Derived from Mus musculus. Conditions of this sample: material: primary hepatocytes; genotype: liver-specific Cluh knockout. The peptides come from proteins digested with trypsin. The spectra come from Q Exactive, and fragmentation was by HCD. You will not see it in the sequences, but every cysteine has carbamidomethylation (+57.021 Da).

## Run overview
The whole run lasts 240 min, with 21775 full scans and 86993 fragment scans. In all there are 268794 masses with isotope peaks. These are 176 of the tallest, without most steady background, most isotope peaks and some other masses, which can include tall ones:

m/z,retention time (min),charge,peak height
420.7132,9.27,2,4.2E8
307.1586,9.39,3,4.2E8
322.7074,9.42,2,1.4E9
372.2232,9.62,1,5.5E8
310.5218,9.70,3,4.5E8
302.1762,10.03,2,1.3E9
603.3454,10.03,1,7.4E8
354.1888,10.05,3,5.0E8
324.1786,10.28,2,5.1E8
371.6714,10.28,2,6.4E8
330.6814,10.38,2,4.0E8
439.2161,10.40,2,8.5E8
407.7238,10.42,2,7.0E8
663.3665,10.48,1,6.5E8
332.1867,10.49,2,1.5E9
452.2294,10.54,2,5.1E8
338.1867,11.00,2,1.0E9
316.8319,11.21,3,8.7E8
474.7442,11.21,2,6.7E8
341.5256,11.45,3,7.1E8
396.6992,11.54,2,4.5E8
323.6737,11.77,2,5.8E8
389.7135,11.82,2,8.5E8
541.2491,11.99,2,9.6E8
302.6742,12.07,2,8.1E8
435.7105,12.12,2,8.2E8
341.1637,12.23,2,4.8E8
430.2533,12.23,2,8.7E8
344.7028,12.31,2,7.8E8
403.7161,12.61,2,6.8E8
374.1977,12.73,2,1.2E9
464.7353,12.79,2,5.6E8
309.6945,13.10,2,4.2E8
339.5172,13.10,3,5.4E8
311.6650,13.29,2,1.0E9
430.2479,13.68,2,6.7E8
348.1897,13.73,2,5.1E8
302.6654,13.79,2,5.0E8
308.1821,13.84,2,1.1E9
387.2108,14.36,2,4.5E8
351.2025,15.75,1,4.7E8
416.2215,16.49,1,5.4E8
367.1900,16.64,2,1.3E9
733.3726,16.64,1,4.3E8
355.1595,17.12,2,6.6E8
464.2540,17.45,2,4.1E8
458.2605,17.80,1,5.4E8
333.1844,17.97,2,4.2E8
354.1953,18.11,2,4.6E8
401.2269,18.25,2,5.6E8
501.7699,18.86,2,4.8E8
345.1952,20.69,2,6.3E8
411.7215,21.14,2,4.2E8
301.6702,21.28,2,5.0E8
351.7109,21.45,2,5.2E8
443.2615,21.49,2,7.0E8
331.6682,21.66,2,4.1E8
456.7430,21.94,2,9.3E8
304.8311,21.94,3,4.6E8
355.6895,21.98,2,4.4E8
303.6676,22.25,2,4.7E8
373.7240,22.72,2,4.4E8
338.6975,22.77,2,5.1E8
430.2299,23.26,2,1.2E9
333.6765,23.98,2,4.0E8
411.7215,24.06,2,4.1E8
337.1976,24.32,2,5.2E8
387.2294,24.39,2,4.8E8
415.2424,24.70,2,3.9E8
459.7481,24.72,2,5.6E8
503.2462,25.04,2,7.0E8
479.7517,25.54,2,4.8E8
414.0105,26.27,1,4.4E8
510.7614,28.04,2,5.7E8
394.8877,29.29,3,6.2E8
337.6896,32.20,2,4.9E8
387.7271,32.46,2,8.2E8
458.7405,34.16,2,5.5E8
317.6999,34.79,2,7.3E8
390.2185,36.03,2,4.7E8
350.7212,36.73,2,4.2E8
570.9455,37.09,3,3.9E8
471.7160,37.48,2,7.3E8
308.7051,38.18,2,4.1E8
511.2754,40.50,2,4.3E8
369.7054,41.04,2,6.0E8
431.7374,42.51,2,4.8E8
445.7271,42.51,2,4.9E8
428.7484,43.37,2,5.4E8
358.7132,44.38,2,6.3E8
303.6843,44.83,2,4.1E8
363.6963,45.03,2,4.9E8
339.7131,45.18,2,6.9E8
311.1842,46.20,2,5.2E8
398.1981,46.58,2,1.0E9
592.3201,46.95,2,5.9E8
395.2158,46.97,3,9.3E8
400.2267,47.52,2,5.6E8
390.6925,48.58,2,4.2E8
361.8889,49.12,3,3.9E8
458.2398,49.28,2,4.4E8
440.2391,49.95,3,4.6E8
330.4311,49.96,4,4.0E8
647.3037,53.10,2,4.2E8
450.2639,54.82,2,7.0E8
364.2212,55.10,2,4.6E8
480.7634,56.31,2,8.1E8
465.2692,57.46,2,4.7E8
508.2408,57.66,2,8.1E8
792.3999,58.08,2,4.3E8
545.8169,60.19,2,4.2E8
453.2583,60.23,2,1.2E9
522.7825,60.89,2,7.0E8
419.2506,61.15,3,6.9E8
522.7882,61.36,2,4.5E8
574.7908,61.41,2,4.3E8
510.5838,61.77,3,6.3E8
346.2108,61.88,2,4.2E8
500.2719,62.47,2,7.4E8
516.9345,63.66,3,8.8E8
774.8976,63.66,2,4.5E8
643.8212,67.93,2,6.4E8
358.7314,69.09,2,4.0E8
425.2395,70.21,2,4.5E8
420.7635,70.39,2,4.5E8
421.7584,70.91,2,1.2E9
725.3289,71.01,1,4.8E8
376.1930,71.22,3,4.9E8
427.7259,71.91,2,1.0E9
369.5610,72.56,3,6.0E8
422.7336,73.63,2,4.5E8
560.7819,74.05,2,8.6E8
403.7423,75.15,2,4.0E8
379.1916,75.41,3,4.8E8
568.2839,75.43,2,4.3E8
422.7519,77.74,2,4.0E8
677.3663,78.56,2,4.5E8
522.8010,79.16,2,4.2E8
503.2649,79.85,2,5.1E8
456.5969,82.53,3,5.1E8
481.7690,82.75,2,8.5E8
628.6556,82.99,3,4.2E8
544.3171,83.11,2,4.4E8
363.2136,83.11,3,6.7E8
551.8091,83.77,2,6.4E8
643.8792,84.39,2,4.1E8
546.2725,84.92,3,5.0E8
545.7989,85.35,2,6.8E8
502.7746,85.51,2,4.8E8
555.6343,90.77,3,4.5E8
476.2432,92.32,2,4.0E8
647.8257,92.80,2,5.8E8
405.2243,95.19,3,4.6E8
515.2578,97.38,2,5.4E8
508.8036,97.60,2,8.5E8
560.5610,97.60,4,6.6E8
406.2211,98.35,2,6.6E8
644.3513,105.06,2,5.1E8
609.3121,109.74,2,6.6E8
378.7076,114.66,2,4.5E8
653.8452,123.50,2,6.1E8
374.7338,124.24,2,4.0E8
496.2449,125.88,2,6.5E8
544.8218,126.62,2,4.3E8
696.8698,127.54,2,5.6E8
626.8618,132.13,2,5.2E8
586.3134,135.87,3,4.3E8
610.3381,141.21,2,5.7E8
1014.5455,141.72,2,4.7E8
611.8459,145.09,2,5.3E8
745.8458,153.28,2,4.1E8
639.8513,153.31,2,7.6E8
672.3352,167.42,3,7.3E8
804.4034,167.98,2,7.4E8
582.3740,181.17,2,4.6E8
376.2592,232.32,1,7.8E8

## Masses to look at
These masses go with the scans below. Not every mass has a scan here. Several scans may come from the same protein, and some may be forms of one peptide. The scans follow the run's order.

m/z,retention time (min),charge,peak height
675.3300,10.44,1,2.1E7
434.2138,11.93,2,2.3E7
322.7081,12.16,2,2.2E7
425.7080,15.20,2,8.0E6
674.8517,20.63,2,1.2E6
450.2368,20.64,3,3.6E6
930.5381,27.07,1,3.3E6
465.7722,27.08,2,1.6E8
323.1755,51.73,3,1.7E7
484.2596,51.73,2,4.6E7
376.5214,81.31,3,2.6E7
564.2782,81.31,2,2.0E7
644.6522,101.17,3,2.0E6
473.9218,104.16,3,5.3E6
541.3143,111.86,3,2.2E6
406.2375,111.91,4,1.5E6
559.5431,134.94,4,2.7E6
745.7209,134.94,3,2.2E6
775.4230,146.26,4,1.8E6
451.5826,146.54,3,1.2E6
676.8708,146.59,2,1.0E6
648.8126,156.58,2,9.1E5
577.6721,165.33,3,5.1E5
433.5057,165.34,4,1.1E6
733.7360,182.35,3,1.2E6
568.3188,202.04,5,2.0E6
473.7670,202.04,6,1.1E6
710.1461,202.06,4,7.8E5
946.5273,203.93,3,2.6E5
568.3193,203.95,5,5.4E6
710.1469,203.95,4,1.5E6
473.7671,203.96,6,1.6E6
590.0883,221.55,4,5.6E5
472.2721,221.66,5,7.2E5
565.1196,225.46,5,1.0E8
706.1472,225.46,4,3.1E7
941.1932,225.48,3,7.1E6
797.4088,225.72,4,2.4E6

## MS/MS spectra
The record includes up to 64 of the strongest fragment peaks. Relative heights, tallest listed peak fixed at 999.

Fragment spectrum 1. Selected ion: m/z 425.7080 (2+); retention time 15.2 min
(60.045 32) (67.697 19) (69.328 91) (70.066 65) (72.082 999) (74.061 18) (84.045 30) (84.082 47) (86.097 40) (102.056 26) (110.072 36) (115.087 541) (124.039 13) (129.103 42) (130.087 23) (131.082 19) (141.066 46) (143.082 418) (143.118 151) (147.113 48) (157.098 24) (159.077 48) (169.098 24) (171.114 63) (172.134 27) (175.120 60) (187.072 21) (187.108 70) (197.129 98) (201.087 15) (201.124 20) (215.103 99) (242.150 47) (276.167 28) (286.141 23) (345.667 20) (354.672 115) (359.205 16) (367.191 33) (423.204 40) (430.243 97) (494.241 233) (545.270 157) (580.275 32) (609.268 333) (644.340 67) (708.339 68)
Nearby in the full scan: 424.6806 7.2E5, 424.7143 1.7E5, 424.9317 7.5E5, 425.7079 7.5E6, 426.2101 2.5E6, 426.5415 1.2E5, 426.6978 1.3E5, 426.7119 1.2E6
Call: AAVDAM[Oxidation]TR [near certain]
From: Peroxisomal 2,4-dienoyl-CoA reductase [(3E)-enoyl-CoA-producing] (Decr2, Q9WV68)
Matched peaks: 175.120 [y1+], 276.167 [y2+], 423.204 [y3+], 494.241 [y4+], 609.268 [y5+], 708.339 [y6+], 354.672 [y6++], 143.082 [b2+], 242.150 [b3+], 359.205 [y3-CH4SO+], 430.243 [y4-CH4SO+], 545.270 [y5-CH4SO+], 644.340 [y6-CH4SO+], 345.667 [y6-H2O++], 115.087 [a2+], 143.118 [AV-CO internal], 159.077 [DA-CO internal], 171.114 [AV internal], 187.072 [DA internal], 187.108 [VD-CO internal], 215.103 [VD internal], 286.141 [AVD internal], 72.082 [immonium V], 74.061 [immonium T]

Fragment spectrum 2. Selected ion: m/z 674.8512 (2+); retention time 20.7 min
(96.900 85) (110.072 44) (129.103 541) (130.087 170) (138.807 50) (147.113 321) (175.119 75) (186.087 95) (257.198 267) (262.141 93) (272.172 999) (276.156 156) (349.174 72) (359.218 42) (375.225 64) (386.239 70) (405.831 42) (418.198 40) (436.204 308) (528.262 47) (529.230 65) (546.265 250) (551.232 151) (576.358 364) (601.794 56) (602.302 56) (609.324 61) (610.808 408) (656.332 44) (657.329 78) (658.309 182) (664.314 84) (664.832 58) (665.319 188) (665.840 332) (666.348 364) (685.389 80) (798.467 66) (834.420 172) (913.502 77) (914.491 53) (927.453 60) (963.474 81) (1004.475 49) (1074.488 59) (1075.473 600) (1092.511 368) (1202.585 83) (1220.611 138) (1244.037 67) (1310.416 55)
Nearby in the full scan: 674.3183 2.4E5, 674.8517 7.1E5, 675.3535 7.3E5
Call: KKEEGIIDSSDK [near certain]
From: Eukaryotic translation initiation factor 5 (Eif5, P59325)
Matched peaks: 147.113 [y1+], 262.141 [y2+], 349.174 [y3+], 436.204 [y4+], 551.232 [y5+], 664.314 [y6+], 834.420 [y8+], 963.474 [y9+], 1092.511 [y10+], 1220.611 [y11+], 610.808 [y11++], 257.198 [b2+], 386.239 [b3+], 685.389 [b6+], 798.467 [b7+], 913.502 [b8+], 1202.585 [b11+], 601.794 [b11++], 129.103 [y1-H2O+], 130.087 [y1-NH3+], 418.198 [y4-H2O+], 1074.488 [y10-H2O+], 1075.473 [y10-NH3+], 602.302 [y11-NH3++], 665.840 [prec-H2O++], 666.348 [prec-NH3++]

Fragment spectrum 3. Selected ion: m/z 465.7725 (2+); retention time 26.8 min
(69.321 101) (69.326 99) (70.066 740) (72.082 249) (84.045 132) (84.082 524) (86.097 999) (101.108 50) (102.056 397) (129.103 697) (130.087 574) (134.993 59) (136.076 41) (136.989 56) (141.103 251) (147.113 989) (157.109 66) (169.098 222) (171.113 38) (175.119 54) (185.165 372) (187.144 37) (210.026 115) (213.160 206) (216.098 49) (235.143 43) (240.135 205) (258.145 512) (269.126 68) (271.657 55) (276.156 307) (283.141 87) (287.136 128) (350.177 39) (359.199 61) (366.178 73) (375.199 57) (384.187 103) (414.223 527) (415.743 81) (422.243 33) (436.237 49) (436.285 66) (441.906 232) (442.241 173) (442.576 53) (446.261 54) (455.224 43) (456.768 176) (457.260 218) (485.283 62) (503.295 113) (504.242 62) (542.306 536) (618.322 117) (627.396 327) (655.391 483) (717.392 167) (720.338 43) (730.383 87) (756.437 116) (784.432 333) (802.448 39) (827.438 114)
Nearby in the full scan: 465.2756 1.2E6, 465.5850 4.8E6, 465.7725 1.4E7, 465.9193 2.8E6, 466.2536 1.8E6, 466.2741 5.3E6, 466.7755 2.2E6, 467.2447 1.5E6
Call: RQSLGIEK [very likely]
From: Large ribosomal subunit protein mL44 (Mrpl44, Q9CY73)
Matched peaks: 147.113 [y1+], 276.156 [y2+], 446.261 [y4+], 485.283 [b4+], 542.306 [b5+], 271.657 [b5++], 655.391 [b6+], 784.432 [b7+], 129.103 [y1-H2O+], 130.087 [y1-NH3+], 258.145 [y2-H2O+], 627.396 [a6+], 756.437 [a7+], 456.768 [prec-H2O++], 457.260 [prec-NH3++], 171.113 [LG internal], 216.098 [QS internal], 84.045 [immonium E-H2O], 84.082 [immonium K-NH3], 86.097 [immonium L/I], 101.108 [immonium K], 102.056 [immonium E]
Looks chimeric with: APANTIPPERNSK, charge 3, m/z 465.59; its peaks: 169.098 [b2+], 240.135 [b3+], 455.224 [b5+], 730.383 [y6+], 827.438 [y7+]

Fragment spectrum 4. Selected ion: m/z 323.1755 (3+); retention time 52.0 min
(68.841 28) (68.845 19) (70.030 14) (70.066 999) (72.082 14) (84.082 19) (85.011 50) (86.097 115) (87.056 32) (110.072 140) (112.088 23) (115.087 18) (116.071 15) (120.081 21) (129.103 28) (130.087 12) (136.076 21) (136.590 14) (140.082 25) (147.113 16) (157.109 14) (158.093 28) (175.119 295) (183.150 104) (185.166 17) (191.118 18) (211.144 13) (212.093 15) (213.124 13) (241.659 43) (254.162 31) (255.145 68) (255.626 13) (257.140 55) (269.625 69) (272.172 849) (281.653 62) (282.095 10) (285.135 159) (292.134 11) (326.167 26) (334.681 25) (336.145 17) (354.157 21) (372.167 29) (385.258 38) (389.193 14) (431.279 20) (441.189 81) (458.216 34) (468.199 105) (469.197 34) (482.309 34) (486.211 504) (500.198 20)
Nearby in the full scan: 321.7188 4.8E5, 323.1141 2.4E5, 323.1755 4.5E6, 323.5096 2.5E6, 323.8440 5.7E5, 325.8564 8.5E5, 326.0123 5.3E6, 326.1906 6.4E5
Call: HFSNPIPR [near certain]
From: Peroxisomal 2,4-dienoyl-CoA reductase [(3E)-enoyl-CoA-producing] (Decr2, Q9WV68)
Matched peaks: 175.119 [y1+], 272.172 [y2+], 136.590 [y2++], 385.258 [y3+], 482.309 [y4+], 241.659 [y4++], 285.135 [b2+], 372.167 [b3+], 486.211 [b4+], 292.134 [b5++], 157.109 [y1-H2O+], 158.093 [y1-NH3+], 254.162 [y2-H2O+], 255.145 [y2-NH3+], 354.157 [b3-H2O+], 468.199 [b4-H2O+], 257.140 [a2+], 458.216 [a4+], 183.150 [PI-CO internal], 211.144 [PI internal], 70.066 [immonium P], 86.097 [immonium L/I], 87.056 [immonium N], 110.072 [immonium H], 112.088 [immonium R-NH3], 120.081 [immonium F]

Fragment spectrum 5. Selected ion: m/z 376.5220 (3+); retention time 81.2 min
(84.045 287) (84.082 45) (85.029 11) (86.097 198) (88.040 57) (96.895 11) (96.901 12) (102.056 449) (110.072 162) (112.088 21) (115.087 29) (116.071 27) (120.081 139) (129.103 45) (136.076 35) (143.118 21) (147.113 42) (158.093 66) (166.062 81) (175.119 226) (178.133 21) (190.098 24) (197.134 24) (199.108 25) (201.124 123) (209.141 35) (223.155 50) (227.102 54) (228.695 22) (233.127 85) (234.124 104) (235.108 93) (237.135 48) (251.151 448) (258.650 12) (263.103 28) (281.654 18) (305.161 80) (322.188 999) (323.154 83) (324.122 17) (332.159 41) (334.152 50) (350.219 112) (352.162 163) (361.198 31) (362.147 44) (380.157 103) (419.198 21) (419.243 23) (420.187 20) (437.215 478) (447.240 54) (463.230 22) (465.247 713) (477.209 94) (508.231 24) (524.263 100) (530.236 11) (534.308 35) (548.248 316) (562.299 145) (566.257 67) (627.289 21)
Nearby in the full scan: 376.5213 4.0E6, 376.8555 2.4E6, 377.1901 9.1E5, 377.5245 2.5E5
Call: LHVDPEN[Deamidated]FR [near certain]
From: Hemoglobin subunit beta-1 (Hbb-b1, P02088) (or a close relative)
Matched peaks: 175.119 [y1+], 322.188 [y2+], 437.215 [y3+], 566.257 [y4+], 332.159 [y5++], 251.151 [b2+], 350.219 [b3+], 465.247 [b4+], 233.127 [b4++], 562.299 [b5+], 281.654 [b5++], 158.093 [y1-NH3+], 305.161 [y2-NH3+], 420.187 [y3-NH3+], 548.248 [y4-H2O+], 323.154 [y5-H2O++], 447.240 [b4-H2O+], 223.155 [a2+], 534.308 [a5+], 199.108 [PE-CO internal], 209.141 [HV-CO internal], 227.102 [PE internal], 235.108 [N[Deamidated]F-CO internal], 237.135 [HV internal], 263.103 [N[Deamidated]F internal], 352.162 [HVD internal], 84.045 [immonium E-H2O], 86.097 [immonium L/I], 88.040 [immonium D], 102.056 [immonium E], 110.072 [immonium H], 112.088 [immonium R-NH3], 120.081 [immonium F]

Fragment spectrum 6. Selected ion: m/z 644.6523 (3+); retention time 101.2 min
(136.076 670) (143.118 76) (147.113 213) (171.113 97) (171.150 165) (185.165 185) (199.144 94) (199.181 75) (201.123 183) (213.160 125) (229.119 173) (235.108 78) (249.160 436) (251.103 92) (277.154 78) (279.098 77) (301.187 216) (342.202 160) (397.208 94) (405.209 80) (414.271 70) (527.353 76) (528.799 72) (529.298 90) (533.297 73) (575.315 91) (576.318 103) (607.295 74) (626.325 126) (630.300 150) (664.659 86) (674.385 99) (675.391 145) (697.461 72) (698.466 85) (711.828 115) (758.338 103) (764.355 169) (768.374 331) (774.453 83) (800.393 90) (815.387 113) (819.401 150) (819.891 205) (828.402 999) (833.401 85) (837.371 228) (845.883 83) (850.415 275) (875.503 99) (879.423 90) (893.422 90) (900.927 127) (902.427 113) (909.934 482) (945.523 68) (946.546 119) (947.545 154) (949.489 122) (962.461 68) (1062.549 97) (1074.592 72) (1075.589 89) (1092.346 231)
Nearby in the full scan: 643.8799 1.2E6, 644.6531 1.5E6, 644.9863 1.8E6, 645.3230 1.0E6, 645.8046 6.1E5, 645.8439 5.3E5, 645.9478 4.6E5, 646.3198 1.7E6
Call: LYGFTENRRPWDYSK [likely]
From: Large ribosomal subunit protein mL44 (Mrpl44, Q9CY73), if the peptide is right
Matched peaks: 147.113 [y1+], 397.208 [y3+], 828.402 [y13++], 909.934 [y14++], 277.154 [b2+], 768.374 [b12++], 893.422 [b14++], 819.401 [y13-H2O++], 819.891 [y13-NH3++], 900.927 [y14-H2O++], 249.160 [a2+], 136.076 [immonium Y]

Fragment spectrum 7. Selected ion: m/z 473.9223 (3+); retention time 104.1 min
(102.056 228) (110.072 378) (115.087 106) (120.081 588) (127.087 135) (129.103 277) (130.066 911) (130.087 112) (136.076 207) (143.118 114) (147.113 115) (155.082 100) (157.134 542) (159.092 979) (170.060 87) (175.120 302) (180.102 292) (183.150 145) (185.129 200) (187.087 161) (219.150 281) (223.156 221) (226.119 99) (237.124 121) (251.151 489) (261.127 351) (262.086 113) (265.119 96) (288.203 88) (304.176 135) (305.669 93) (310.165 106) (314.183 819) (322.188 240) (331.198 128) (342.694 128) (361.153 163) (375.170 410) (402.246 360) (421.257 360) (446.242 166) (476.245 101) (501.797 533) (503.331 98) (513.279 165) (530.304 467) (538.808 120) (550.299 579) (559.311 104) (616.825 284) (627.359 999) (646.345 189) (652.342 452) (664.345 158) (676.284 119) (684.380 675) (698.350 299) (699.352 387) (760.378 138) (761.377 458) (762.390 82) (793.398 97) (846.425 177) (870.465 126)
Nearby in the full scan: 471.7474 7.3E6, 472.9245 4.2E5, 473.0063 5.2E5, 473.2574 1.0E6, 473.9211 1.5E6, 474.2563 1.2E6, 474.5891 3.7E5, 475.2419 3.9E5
Call: HLAVEWGPQNIR [near certain]
From: Peroxisomal 2,4-dienoyl-CoA reductase [(3E)-enoyl-CoA-producing] (Decr2, Q9WV68)
Matched peaks: 175.120 [y1+], 288.203 [y2+], 402.246 [y3+], 530.304 [y4+], 627.359 [y5+], 314.183 [y5++], 684.380 [y6+], 342.694 [y6++], 870.465 [y7+], 251.151 [b2+], 322.188 [b3+], 421.257 [b4+], 550.299 [b5+], 793.398 [b7+], 513.279 [y4-NH3+], 305.669 [y5-NH3++], 304.176 [b3-H2O+], 223.156 [a2+], 127.087 [GP-CO internal], 155.082 [GP internal], 157.134 [LA-CO internal], 185.129 [LA internal], 226.119 [PQ internal], 102.056 [immonium E], 110.072 [immonium H], 159.092 [immonium W]

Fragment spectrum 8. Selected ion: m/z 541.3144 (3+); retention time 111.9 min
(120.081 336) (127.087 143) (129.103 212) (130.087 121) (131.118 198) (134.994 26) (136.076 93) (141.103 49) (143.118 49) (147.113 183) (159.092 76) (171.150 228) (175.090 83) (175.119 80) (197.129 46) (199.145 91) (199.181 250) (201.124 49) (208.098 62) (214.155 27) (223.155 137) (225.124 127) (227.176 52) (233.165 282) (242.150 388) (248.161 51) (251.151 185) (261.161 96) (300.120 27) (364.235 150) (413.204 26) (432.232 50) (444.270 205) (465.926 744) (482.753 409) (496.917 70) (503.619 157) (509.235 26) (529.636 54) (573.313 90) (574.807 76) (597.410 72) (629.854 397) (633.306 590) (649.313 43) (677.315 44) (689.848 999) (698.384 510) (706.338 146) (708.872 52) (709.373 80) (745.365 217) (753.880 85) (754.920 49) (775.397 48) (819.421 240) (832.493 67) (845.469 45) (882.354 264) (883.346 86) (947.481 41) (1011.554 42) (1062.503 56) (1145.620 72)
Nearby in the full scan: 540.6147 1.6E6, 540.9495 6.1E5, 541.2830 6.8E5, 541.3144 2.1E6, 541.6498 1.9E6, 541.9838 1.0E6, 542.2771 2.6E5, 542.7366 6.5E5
Call: LLHIEELRELQTK [near certain]
From: RNA transcription, translation and transport factor protein (RTRAF, Q9CQE8)
Matched peaks: 147.113 [y1+], 248.161 [y2+], 444.270 [y7++], 1145.620 [y9+], 573.313 [y9++], 629.854 [y10++], 698.384 [y11++], 465.926 [y11+++], 754.920 [y12++], 503.619 [y12+++], 227.176 [b2+], 364.235 [b3+], 129.103 [y1-H2O+], 130.087 [y1-NH3+], 199.181 [a2+], 509.235 [HIEE internal]

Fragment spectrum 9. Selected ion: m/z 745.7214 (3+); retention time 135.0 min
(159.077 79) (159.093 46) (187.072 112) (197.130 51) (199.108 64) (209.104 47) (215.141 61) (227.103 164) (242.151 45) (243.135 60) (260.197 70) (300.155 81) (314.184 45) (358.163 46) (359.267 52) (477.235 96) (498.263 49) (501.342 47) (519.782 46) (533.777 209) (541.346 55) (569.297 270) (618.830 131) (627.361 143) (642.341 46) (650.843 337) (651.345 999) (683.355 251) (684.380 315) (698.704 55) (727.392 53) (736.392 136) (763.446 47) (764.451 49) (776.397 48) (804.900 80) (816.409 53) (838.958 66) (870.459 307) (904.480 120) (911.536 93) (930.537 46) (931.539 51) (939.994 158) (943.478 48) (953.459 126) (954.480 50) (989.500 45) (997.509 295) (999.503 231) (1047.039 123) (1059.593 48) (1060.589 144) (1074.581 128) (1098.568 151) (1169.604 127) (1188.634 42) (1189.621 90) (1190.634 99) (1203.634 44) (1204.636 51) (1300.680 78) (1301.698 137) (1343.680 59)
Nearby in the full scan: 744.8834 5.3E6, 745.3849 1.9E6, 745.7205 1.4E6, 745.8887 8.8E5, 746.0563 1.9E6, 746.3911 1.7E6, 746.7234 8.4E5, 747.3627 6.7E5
Compared with scan 7, this peptide measures about 815.40 Da heavier. Recurring here: scan 7's y5+, y5++, y6+ and y7+.
Call: AAVDAMTRHLAVEWGPQNIR [near certain]
From: Peroxisomal 2,4-dienoyl-CoA reductase [(3E)-enoyl-CoA-producing] (Decr2, Q9WV68)
Matched peaks: 627.361 [y5+], 314.184 [y5++], 684.380 [y6+], 870.459 [y7+], 999.503 [y8+], 1098.568 [y9+], 1169.604 [y10+], 838.958 [y14++], 904.480 [y15++], 939.994 [y16++], 997.509 [y17++], 1047.039 [y18++], 242.151 [b3+], 816.409 [b8+], 953.459 [b9+], 477.235 [b9++], 533.777 [b10++], 569.297 [b11++], 618.830 [b12++], 683.355 [b13++], 776.397 [b14++], 804.900 [b15++], 159.077 [DA-CO internal], 187.072 [DA internal], 300.155 [AVE internal], 159.093 [immonium W]

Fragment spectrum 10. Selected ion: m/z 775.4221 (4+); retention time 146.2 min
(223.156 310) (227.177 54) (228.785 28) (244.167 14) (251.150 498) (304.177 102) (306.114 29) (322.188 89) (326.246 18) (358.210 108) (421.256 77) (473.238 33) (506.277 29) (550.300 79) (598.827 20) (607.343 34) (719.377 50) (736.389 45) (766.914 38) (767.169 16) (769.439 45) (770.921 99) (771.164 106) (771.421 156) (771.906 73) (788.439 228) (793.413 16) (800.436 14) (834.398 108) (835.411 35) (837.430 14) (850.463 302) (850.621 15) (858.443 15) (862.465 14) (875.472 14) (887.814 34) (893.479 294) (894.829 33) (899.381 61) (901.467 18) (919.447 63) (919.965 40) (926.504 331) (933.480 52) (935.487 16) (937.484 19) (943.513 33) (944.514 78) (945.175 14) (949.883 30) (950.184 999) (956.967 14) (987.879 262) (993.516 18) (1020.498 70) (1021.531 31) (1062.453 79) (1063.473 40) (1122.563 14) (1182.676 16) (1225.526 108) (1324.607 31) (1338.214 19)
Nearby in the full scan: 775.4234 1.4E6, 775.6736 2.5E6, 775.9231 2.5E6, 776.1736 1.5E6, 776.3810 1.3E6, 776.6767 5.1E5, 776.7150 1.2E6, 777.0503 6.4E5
Against scan 7, this peptide measures about 1678.91 Da heavier. Shared peaks include scan 7's b2+, b3+, b4+, b5+ and b7+.
Call: HLAVEWGPQNIRVNSLAPGAISGTEGLRR [very likely]
From: Peroxisomal 2,4-dienoyl-CoA reductase [(3E)-enoyl-CoA-producing] (Decr2, Q9WV68)
Matched peaks: 788.439 [y7+], 875.472 [y8+], 607.343 [y12++], 769.439 [y22+++], 850.463 [y24+++], 893.479 [y25+++], 926.504 [y26+++], 950.184 [y27+++], 987.879 [y28+++], 251.150 [b2+], 322.188 [b3+], 421.256 [b4+], 550.300 [b5+], 736.389 [b6+], 793.413 [b7+], 943.513 [b17++], 771.421 [y7-NH3+], 858.443 [y8-NH3+], 598.827 [y12-NH3++], 304.177 [b3-H2O+], 223.156 [a2+], 770.921 [prec-H2O++++], 771.164 [prec-NH3++++]
Looks chimeric with: GTM[Oxidation]LGKIEFEGQSVDFVDPNK, charge 3, m/z 776.38; its peaks: 306.114 [b3+], 358.210 [y3+], 473.238 [y4+], 719.377 [y6+], 834.398 [y7+], 993.516 [b9+], 1020.498 [y9+], 1122.563 [b10+]

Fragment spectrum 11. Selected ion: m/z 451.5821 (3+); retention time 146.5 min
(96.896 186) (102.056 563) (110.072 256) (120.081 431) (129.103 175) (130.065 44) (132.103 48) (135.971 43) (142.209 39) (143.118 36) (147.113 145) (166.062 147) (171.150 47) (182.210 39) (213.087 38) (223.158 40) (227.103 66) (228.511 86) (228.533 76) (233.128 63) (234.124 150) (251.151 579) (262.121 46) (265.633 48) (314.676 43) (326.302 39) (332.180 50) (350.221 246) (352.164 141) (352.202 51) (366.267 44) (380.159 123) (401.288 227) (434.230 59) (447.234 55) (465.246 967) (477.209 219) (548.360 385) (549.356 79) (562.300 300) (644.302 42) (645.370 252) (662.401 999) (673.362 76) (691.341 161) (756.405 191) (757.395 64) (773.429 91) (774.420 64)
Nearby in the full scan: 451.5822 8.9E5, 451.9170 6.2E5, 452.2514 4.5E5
Compared with scan 5, this peptide measures about 225.18 Da heavier. Recurring here: scan 5's b2+, b3+, b4+, b4++ and b5+. Moved by the same mass: scan 5's y3+ to 662.401 (y5+ here).
Call: LHVDPENFRLL [near certain]
From: Hemoglobin subunit beta-1 (Hbb-b1, P02088) (or a close relative)
Matched peaks: 132.103 [y1+], 401.288 [y3+], 548.360 [y4+], 662.401 [y5+], 251.151 [b2+], 350.221 [b3+], 465.246 [b4+], 233.128 [b4++], 562.300 [b5+], 691.341 [b6+], 645.370 [y5-NH3+], 773.429 [y6-H2O+], 774.420 [y6-NH3+], 447.234 [b4-H2O+], 223.158 [a2+], 213.087 [DP internal], 227.103 [PE internal], 234.124 [NF-CO internal], 262.121 [NF internal], 352.164 [HVD internal], 102.056 [immonium E], 110.072 [immonium H], 120.081 [immonium F]

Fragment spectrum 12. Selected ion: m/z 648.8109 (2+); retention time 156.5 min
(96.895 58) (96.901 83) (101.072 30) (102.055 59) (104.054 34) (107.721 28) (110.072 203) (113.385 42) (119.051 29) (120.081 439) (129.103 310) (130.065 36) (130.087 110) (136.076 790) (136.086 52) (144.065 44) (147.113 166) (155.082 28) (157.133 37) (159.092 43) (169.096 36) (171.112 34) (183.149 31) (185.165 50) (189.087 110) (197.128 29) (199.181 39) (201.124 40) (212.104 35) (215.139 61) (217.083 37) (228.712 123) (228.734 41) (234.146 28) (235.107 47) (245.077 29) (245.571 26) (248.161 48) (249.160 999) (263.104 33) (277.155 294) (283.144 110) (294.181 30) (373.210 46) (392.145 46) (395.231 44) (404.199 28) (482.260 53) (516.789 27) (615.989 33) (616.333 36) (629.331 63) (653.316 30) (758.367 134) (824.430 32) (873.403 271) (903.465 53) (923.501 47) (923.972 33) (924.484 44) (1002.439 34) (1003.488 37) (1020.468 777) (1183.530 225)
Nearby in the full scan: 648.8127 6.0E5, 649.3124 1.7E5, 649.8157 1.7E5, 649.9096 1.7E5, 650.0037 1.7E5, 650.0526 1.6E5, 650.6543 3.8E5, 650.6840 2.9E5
Call: IYFDEFSFTK [near certain]
From: Vascular non-inflammatory molecule 3 (Vnn3, Q9QZ25)
Matched peaks: 147.113 [y1+], 248.161 [y2+], 395.231 [y3+], 482.260 [y4+], 629.331 [y5+], 758.367 [y6+], 873.403 [y7+], 1020.468 [y8+], 1183.530 [y9+], 277.155 [b2+], 129.103 [y1-H2O+], 130.087 [y1-NH3+], 249.160 [a2+], 217.083 [DE-CO internal], 235.107 [FS internal], 245.077 [DE internal], 263.104 [FD internal], 392.145 [FDE internal], 102.055 [immonium E], 120.081 [immonium F], 136.076 [immonium Y]

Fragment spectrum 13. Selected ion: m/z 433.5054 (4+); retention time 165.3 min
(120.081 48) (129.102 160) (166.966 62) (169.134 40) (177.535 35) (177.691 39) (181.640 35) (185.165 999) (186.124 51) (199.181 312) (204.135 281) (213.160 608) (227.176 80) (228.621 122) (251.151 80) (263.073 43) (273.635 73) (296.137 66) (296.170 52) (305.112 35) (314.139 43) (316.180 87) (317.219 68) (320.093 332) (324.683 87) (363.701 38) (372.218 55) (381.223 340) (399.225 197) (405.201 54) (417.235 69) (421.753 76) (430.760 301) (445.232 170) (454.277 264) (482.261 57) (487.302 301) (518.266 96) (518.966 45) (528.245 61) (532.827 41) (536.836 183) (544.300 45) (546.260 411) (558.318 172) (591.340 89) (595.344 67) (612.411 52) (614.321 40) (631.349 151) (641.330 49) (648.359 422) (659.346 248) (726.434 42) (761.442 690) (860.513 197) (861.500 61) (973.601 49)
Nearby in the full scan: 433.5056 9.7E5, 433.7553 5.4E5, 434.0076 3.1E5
Call: LLGN[Deamidated]M[Oxidation]IVIVLGHHLGK [very likely]
From: Hemoglobin subunit beta-1 (Hbb-b1, P02088) (or a close relative)
Matched peaks: 204.135 [y2+], 317.219 [y3+], 454.277 [y4+], 591.340 [y5+], 296.170 [y5++], 648.359 [y6+], 324.683 [y6++], 761.442 [y7+], 381.223 [y7++], 860.513 [y8+], 430.760 [y8++], 973.601 [y9+], 487.302 [y9++], 536.836 [y10++], 227.176 [b2+], 399.225 [b4+], 546.260 [b5+], 659.346 [b6+], 129.102 [y1-H2O+], 186.124 [y2-H2O+], 482.261 [b5-CH4SO+], 528.245 [b5-H2O+], 595.344 [b6-CH4SO+], 641.330 [b6-H2O+], 199.181 [a2+], 518.266 [a5+], 631.349 [a6+], 185.165 [IV-CO internal], 213.160 [IV internal], 251.151 [HL internal], 263.073 [N[Deamidated]M[Oxidation] internal], 320.093 [GN[Deamidated]M[Oxidation] internal], 445.232 [LGHH internal]

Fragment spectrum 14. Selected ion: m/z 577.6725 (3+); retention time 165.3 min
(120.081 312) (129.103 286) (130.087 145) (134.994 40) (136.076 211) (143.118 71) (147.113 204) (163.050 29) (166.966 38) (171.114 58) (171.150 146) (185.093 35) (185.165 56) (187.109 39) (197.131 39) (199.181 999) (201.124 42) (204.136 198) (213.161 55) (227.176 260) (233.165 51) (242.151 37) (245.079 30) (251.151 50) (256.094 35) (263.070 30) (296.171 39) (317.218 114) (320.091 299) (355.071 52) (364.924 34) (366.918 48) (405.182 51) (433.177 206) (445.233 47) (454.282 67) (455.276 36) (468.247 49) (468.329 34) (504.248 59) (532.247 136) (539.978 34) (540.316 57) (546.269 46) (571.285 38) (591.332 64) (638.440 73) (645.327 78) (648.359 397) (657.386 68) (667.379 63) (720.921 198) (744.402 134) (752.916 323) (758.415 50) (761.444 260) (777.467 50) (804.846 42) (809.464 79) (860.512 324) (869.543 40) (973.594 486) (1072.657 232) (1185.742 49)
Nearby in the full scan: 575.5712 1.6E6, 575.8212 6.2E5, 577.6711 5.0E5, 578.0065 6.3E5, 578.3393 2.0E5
The same neutral mass as scan 13, in a different charge state and at about the same time. The peaks in common include that scan's y3+, y4+, y5+, y5++, y6+, y7+, y8+ and y9+.
Call: LLGN[Deamidated]M[Oxidation]IVIVLGHHLGK [very likely]
From: Hemoglobin subunit beta-1 (Hbb-b1, P02088) (or a close relative)
Matched peaks: 147.113 [y1+], 204.136 [y2+], 317.218 [y3+], 454.282 [y4+], 591.332 [y5+], 296.171 [y5++], 648.359 [y6+], 761.444 [y7+], 860.512 [y8+], 973.594 [y9+], 1072.657 [y10+], 1185.742 [y11+], 752.916 [y14++], 809.464 [y15++], 539.978 [y15+++], 227.176 [b2+], 546.269 [b5+], 758.415 [b7+], 129.103 [y1-H2O+], 130.087 [y1-NH3+], 187.109 [y2-NH3+], 744.402 [y7-NH3+], 720.921 [y14-CH4SO++], 777.467 [y15-CH4SO++], 199.181 [a2+], 143.118 [LG-CO internal], 171.114 [LG internal], 185.165 [IV-CO internal], 213.161 [IV internal], 251.151 [HL internal], 263.070 [N[Deamidated]M[Oxidation] internal], 320.091 [GN[Deamidated]M[Oxidation] internal], 433.177 [LGN[Deamidated]M[Oxidation] internal], 445.233 [LGHH internal], 540.316 [y15+++ isotope]

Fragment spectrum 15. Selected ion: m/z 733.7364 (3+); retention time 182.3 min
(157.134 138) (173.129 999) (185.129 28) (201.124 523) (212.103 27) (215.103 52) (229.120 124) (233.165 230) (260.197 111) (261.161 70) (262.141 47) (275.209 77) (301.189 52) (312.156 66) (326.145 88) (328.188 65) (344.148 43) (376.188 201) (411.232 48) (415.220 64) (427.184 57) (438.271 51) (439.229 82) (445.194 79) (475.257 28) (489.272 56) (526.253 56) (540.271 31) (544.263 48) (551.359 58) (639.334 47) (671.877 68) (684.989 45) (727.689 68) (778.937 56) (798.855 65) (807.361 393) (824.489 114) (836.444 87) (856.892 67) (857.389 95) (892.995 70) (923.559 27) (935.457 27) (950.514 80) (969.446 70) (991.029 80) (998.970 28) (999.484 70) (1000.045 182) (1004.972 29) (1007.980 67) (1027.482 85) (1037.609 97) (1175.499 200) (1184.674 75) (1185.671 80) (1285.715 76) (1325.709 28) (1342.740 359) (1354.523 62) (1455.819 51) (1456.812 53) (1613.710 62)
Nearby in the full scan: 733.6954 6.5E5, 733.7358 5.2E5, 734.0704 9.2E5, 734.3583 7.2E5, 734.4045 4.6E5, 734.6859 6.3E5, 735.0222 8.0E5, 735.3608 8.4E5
Call: TVVDIDTIGTFNVSSVLYKK [near certain]
From: Peroxisomal 2,4-dienoyl-CoA reductase [(3E)-enoyl-CoA-producing] (Decr2, Q9WV68)
Matched peaks: 275.209 [y2+], 438.271 [y3+], 551.359 [y4+], 824.489 [y7+], 923.559 [y8+], 1037.609 [y9+], 1184.674 [y10+], 1285.715 [y11+], 1342.740 [y12+], 671.877 [y12++], 1455.819 [y13+], 778.937 [y14++], 836.444 [y15++], 892.995 [y16++], 950.514 [y17++], 1000.045 [y18++], 201.124 [b2+], 415.220 [b4+], 1325.709 [y12-NH3+], 991.029 [y18-H2O++], 173.129 [a2+], 215.103 [VD internal], 229.120 [DI internal], 328.188 [VDI internal], 344.148 [DID internal], 445.194 [DIDT internal], 1185.671 [y10+ isotope], 1456.812 [y13+ isotope]

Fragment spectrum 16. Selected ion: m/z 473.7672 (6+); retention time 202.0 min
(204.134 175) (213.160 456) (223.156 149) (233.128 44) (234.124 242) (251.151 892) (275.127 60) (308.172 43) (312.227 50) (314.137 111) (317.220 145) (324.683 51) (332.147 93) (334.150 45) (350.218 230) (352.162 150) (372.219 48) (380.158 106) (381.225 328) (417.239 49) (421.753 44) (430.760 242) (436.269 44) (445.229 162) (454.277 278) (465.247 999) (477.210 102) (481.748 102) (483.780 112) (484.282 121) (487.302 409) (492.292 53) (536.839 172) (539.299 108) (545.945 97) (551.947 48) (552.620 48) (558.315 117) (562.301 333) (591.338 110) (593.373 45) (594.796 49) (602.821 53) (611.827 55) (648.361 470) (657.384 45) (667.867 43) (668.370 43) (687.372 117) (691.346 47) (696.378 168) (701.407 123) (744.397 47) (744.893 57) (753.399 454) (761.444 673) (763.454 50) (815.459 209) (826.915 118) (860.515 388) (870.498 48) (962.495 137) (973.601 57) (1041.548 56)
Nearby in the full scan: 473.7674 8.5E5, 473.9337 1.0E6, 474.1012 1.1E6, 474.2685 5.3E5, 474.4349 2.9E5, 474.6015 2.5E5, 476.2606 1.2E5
Compared with scan 14, this peptide measures about 1106.56 Da heavier. Shared peaks include scan 14's y2+, y3+, y4+, y5+, y6+, y7+, y8+ and y9+.
Call: LHVDPENFRLLGNM[Oxidation]IVIVLGHHLGK [near certain]
From: Hemoglobin subunit beta-1 (Hbb-b1, P02088) (or a close relative)
Matched peaks: 204.134 [y2+], 317.220 [y3+], 454.277 [y4+], 591.338 [y5+], 648.361 [y6+], 324.683 [y6++], 761.444 [y7+], 381.225 [y7++], 860.515 [y8+], 430.760 [y8++], 973.601 [y9+], 487.302 [y9++], 536.839 [y10++], 593.373 [y11++], 251.151 [b2+], 350.218 [b3+], 465.247 [b4+], 233.128 [b4++], 562.301 [b5+], 691.346 [b6+], 667.867 [b11++], 696.378 [b12++], 753.399 [b13++], 826.915 [b14++], 436.269 [y4-H2O+], 687.372 [b12-H2O++], 744.397 [b13-H2O++], 744.893 [b13-NH3++], 223.156 [a2+], 213.160 [IV internal], 275.127 [HH internal], 308.172 [LGH internal], 312.227 [VIV internal], 332.147 [GHH internal], 352.162 [HVD internal], 445.229 [LGHH internal], 668.370 [b11++ isotope]

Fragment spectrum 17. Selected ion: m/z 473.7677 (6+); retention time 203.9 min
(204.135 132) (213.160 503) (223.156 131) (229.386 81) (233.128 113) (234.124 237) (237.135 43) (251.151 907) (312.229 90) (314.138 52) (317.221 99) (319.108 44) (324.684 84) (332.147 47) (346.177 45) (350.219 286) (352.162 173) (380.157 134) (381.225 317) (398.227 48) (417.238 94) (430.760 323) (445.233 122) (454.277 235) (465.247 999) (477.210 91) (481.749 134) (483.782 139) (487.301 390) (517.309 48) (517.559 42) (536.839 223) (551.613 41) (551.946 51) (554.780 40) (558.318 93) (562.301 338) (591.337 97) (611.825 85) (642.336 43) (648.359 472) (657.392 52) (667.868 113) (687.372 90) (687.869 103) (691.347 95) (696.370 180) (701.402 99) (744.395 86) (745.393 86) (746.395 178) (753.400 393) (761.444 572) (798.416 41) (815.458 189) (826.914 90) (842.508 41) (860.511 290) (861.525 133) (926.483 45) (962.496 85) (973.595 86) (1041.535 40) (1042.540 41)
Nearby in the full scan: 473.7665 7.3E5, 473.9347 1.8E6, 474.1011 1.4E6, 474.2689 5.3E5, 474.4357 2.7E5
The same precursor as scan 16, but 2 min later. The peaks in common include that scan's y6++, y7+, y7++, y8+, y8++, y9+, y9++ and y10++.
Call: LHVDPENFRLLGNM[Oxidation]IVIVLGHHLGK [near certain]
From: Hemoglobin subunit beta-1 (Hbb-b1, P02088) (or a close relative)
Matched peaks: 204.135 [y2+], 317.221 [y3+], 454.277 [y4+], 591.337 [y5+], 648.359 [y6+], 324.684 [y6++], 761.444 [y7+], 381.225 [y7++], 860.511 [y8+], 430.760 [y8++], 973.595 [y9+], 487.301 [y9++], 536.839 [y10++], 251.151 [b2+], 350.219 [b3+], 465.247 [b4+], 233.128 [b4++], 562.301 [b5+], 691.347 [b6+], 346.177 [b6++], 554.780 [b9++], 667.868 [b11++], 696.370 [b12++], 753.400 [b13++], 826.914 [b14++], 551.613 [b14+++], 687.372 [b12-H2O++], 687.869 [b12-NH3++], 744.395 [b13-H2O++], 223.156 [a2+], 213.160 [IV internal], 237.135 [HV internal], 312.229 [VIV internal], 319.108 [GNM[Oxidation] internal], 332.147 [GHH internal], 352.162 [HVD internal], 445.233 [LGHH internal], 551.946 [b14+++ isotope]

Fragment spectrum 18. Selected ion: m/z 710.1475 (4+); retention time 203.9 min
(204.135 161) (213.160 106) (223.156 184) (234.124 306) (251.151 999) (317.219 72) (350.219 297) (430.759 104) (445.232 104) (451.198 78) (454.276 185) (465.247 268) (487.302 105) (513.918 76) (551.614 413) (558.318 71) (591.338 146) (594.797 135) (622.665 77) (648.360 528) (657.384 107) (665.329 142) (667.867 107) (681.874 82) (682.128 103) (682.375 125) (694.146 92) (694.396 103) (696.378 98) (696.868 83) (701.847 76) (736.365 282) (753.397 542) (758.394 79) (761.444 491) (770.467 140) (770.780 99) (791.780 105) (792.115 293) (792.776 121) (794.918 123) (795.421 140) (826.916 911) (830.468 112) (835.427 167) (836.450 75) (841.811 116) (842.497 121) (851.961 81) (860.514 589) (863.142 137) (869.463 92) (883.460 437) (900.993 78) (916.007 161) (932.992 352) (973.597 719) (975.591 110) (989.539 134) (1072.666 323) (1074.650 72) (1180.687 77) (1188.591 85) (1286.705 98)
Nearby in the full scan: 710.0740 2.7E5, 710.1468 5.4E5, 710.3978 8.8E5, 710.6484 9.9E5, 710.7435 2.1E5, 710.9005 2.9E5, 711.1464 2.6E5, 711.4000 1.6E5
The same neutral mass as scan 16, in a different charge state, but 2 min later. Shared peaks include scan 16's y4+, y5+, y6+, y7+, y8+, y8++, y9+ and y9++.
Call: LHVDPENFRLLGNM[Oxidation]IVIVLGHHLGK [near certain]
From: Hemoglobin subunit beta-1 (Hbb-b1, P02088) (or a close relative)
Matched peaks: 204.135 [y2+], 317.219 [y3+], 454.276 [y4+], 591.338 [y5+], 648.360 [y6+], 761.444 [y7+], 860.514 [y8+], 430.759 [y8++], 973.597 [y9+], 487.302 [y9++], 1072.666 [y10+], 791.780 [y21+++], 863.142 [y23+++], 681.874 [y24++++], 251.151 [b2+], 350.219 [b3+], 465.247 [b4+], 667.867 [b11++], 696.378 [b12++], 753.397 [b13++], 826.916 [b14++], 551.614 [b14+++], 883.460 [b15++], 932.992 [b16++], 989.539 [b17++], 223.156 [a2+], 694.146 [prec-CH4SO++++], 213.160 [IV internal], 445.232 [LGHH internal], 682.128 [y24++++ isotope], 682.375 [y24++++ 2nd isotope], 694.396 [prec-CH4SO++++ isotope], 792.115 [y21+++ isotope]

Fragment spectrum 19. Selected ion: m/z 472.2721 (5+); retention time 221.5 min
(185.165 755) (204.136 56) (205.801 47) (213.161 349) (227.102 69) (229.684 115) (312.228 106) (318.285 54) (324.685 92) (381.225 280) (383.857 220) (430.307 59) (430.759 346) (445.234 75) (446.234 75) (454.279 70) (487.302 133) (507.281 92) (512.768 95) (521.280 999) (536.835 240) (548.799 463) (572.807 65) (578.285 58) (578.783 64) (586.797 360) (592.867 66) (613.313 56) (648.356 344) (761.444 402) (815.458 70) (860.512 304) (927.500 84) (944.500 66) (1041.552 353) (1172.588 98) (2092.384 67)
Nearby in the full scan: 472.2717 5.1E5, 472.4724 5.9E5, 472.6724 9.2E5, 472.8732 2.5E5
Relative to scan 16, the neutral mass is about 480.24 Da lighter. The peaks in common include scan 16's y6+, y6++, y7+, y7++, y8+, y8++, y9++ and y10++. Moved by the same mass, divided by the ion's charge: that scan's b14++ to 586.797 (b10++ here).
Call: PENFRLLGNMIVIVLGHHLGK [near certain]
From: Hemoglobin subunit beta-1 (Hbb-b1, P02088) (or a close relative)
Matched peaks: 204.136 [y2+], 454.279 [y4+], 648.356 [y6+], 324.685 [y6++], 761.444 [y7+], 381.225 [y7++], 860.512 [y8+], 430.759 [y8++], 487.302 [y9++], 536.835 [y10++], 227.102 [b2+], 927.500 [b8+], 1041.552 [b9+], 521.280 [b9++], 1172.588 [b10+], 586.797 [b10++], 512.768 [b9-NH3++], 578.285 [b10-NH3++], 185.165 [IV-CO internal], 213.161 [IV internal], 312.228 [VIV internal], 445.234 [LGHH internal], 578.783 [b10-NH3++ isotope]

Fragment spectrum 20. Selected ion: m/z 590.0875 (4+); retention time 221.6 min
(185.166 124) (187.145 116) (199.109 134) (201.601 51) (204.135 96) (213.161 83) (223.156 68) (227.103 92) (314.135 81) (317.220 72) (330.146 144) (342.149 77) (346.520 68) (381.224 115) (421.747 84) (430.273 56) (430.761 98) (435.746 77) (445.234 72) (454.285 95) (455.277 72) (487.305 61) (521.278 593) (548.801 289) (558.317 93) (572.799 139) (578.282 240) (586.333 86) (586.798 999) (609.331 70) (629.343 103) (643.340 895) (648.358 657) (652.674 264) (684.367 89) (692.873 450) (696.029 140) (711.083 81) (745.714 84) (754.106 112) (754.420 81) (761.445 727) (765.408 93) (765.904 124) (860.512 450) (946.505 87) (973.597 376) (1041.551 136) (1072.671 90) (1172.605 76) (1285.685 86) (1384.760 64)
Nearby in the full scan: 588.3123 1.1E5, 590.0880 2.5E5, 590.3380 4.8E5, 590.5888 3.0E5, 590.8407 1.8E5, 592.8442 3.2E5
Same neutral mass as scan 19, in a different charge state and at about the same time. Recurring here: that scan's y2+, y4+, y6+, y7+, y7++, y8+, y8++ and y9++.
Call: PENFRLLGNMIVIVLGHHLGK [near certain]
From: Hemoglobin subunit beta-1 (Hbb-b1, P02088) (or a close relative)
Matched peaks: 204.135 [y2+], 317.220 [y3+], 454.285 [y4+], 648.358 [y6+], 761.445 [y7+], 381.224 [y7++], 860.512 [y8+], 430.761 [y8++], 973.597 [y9+], 487.305 [y9++], 1072.671 [y10+], 711.083 [y19+++], 754.106 [y20+++], 227.103 [b2+], 435.746 [b7++], 1041.551 [b9+], 521.278 [b9++], 1172.605 [b10+], 586.798 [b10++], 1285.685 [b11+], 643.340 [b11++], 1384.760 [b12+], 692.873 [b12++], 578.282 [b10-NH3++], 684.367 [b12-NH3++], 199.109 [a2+], 185.166 [IV-CO internal], 213.161 [IV internal], 445.234 [LGHH internal]

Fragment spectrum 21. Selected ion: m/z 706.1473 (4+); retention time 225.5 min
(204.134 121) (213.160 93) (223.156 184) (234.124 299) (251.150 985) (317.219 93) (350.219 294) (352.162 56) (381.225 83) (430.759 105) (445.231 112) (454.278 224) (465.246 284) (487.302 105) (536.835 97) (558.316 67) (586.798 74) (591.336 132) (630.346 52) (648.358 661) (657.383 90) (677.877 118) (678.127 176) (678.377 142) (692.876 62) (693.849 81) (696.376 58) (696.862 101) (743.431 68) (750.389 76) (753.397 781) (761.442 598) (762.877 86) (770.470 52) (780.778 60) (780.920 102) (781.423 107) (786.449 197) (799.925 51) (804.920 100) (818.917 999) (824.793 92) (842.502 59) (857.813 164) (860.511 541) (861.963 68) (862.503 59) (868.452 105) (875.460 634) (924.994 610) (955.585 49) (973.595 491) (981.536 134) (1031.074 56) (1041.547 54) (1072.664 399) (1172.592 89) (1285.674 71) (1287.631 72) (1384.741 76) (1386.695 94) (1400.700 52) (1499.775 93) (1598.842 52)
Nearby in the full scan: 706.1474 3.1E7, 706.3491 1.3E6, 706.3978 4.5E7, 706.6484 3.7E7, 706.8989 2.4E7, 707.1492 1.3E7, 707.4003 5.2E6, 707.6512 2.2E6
Compared with scan 16, the neutral mass is about 16.00 Da lighter. Shared peaks include scan 16's y6+, y7+, y7++, y8+, y8++, y9+, y9++ and y10++. Moved by the same mass, divided by the ion's charge: that scan's b14++ to 818.917.
Call: LHVDPENFRLLGNMIVIVLGHHLGK [near certain]
From: Hemoglobin subunit beta-1 (Hbb-b1, P02088) (or a close relative)
Matched peaks: 204.134 [y2+], 317.219 [y3+], 454.278 [y4+], 591.336 [y5+], 648.358 [y6+], 761.442 [y7+], 381.225 [y7++], 860.511 [y8+], 430.759 [y8++], 973.595 [y9+], 487.302 [y9++], 1072.664 [y10+], 536.835 [y10++], 786.449 [y21+++], 824.793 [y22+++], 857.813 [y23+++], 677.877 [y24++++], 251.150 [b2+], 350.219 [b3+], 465.246 [b4+], 696.376 [b12++], 753.397 [b13++], 818.917 [b14++], 875.460 [b15++], 924.994 [b16++], 981.536 [b17++], 1031.074 [b18++], 223.156 [a2+], 213.160 [IV internal], 352.162 [HVD internal], 445.231 [LGHH internal], 678.127 [y24++++ isotope], 678.377 [y24++++ 2nd isotope]

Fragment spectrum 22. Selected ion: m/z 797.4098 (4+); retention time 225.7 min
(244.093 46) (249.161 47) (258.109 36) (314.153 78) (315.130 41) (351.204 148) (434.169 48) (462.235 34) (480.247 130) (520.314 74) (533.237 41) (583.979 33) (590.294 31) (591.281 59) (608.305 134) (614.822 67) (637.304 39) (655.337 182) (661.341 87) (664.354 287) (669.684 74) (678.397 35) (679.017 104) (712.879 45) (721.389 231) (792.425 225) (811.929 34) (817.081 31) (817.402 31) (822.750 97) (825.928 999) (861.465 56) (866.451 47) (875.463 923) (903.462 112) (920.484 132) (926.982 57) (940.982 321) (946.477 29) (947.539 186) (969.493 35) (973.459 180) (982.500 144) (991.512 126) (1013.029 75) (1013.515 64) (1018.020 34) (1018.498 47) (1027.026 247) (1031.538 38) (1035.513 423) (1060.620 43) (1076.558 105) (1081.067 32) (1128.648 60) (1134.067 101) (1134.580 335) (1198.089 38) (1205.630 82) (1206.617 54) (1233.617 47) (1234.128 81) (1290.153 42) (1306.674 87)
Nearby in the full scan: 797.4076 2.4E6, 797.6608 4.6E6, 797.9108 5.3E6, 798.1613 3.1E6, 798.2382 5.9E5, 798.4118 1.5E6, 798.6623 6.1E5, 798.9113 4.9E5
Call: RCLPLSMDVRVPPEVMTAVDQALQEFGK [near certain]
From: Peroxisomal 2,4-dienoyl-CoA reductase [(3E)-enoyl-CoA-producing] (Decr2, Q9WV68)
Matched peaks: 351.204 [y3+], 480.247 [y4+], 608.305 [y5+], 721.389 [y6+], 792.425 [y7+], 920.484 [y8+], 1035.513 [y9+], 1134.580 [y10+], 1306.674 [y12+], 973.459 [b8+], 614.822 [b10++], 664.354 [b11++], 712.879 [b12++], 825.928 [b14++], 875.463 [b15++], 583.979 [b15+++], 940.982 [b16++], 991.512 [b17++], 661.341 [b17+++], 1027.026 [b18++], 1076.558 [b19++], 1134.067 [b20++], 1233.617 [b22++], 822.750 [b22+++], 1290.153 [b23++], 462.235 [y4-H2O+], 590.294 [y5-H2O+], 591.281 [y5-NH3+], 903.462 [y8-NH3+], 866.451 [b15-H2O++], 982.500 [b17-H2O++], 1018.020 [b18-H2O++], 244.093 [DQ internal], 258.109 [QE internal], 315.130 [DQA internal], 1234.128 [b22++ isotope]

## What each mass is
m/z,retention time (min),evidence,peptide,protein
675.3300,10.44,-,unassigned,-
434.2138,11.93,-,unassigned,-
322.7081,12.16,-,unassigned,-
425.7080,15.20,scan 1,AAVDAM[Oxidation]TR,Decr2
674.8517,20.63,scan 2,KKEEGIIDSSDK,Eif5
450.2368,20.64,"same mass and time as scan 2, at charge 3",KKEEGIIDSSDK,Eif5
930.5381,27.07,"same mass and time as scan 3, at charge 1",RQSLGIEK,Mrpl44
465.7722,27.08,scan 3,RQSLGIEK,Mrpl44
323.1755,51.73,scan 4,HFSNPIPR,Decr2
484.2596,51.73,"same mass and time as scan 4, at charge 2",HFSNPIPR,Decr2
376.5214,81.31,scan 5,LHVDPEN[Deamidated]FR,Hbb-b1 (or a close relative)
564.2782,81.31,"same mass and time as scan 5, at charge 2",LHVDPEN[Deamidated]FR,Hbb-b1 (or a close relative)
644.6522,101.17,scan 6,LYGFTENRRPWDYSK (uncertain),"Mrpl44, if the peptide is right"
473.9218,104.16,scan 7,HLAVEWGPQNIR,Decr2
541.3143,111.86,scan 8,LLHIEELRELQTK,RTRAF
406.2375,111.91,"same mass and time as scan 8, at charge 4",LLHIEELRELQTK,RTRAF
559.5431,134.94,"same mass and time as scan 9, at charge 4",AAVDAMTRHLAVEWGPQNIR,Decr2
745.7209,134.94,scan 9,AAVDAMTRHLAVEWGPQNIR,Decr2
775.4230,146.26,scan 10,HLAVEWGPQNIRVNSLAPGAISGTEGLRR,Decr2
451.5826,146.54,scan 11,LHVDPENFRLL,Hbb-b1 (or a close relative)
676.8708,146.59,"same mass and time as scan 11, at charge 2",LHVDPENFRLL,Hbb-b1 (or a close relative)
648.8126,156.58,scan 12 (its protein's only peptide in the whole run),IYFDEFSFTK,Vnn3 (rests on one peptide)
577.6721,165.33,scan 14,LLGN[Deamidated]M[Oxidation]IVIVLGHHLGK,Hbb-b1 (or a close relative)
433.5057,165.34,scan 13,LLGN[Deamidated]M[Oxidation]IVIVLGHHLGK,Hbb-b1 (or a close relative)
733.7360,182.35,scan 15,TVVDIDTIGTFNVSSVLYKK,Decr2
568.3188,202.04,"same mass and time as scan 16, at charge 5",LHVDPENFRLLGNM[Oxidation]IVIVLGHHLGK,Hbb-b1 (or a close relative)
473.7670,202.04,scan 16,LHVDPENFRLLGNM[Oxidation]IVIVLGHHLGK,Hbb-b1 (or a close relative)
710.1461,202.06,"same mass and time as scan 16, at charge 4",LHVDPENFRLLGNM[Oxidation]IVIVLGHHLGK,Hbb-b1 (or a close relative)
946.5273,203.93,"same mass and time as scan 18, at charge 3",LHVDPENFRLLGNM[Oxidation]IVIVLGHHLGK,Hbb-b1 (or a close relative)
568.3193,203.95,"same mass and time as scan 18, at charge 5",LHVDPENFRLLGNM[Oxidation]IVIVLGHHLGK,Hbb-b1 (or a close relative)
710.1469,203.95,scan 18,LHVDPENFRLLGNM[Oxidation]IVIVLGHHLGK,Hbb-b1 (or a close relative)
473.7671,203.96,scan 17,LHVDPENFRLLGNM[Oxidation]IVIVLGHHLGK,Hbb-b1 (or a close relative)
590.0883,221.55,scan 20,PENFRLLGNMIVIVLGHHLGK,Hbb-b1 (or a close relative)
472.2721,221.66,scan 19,PENFRLLGNMIVIVLGHHLGK,Hbb-b1 (or a close relative)
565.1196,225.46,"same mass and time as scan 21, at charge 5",LHVDPENFRLLGNMIVIVLGHHLGK,Hbb-b1 (or a close relative)
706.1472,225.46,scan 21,LHVDPENFRLLGNMIVIVLGHHLGK,Hbb-b1 (or a close relative)
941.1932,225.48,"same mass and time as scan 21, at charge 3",LHVDPENFRLLGNMIVIVLGHHLGK,Hbb-b1 (or a close relative)
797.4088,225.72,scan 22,RCLPLSMDVRVPPEVMTAVDQALQEFGK,Decr2

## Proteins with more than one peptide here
- Scans 1, 4, 7, 9, 10, 15 and 22: 7 peptides of Peroxisomal 2,4-dienoyl-CoA reductase [(3E)-enoyl-CoA-producing] (Decr2, Q9WV68). These scans cover residues 79-106, 132-151, 183-219 and 231-238 of its 292 residues.
- Scans 5, 11, 13, 14, 16, 17, 18, 19, 20 and 21: 5 peptides of Hemoglobin subunit beta-1 (Hbb-b1, P02088). These scans cover residues 97-121 of its 147 residues. 2 of the peptides could also come from a close relative.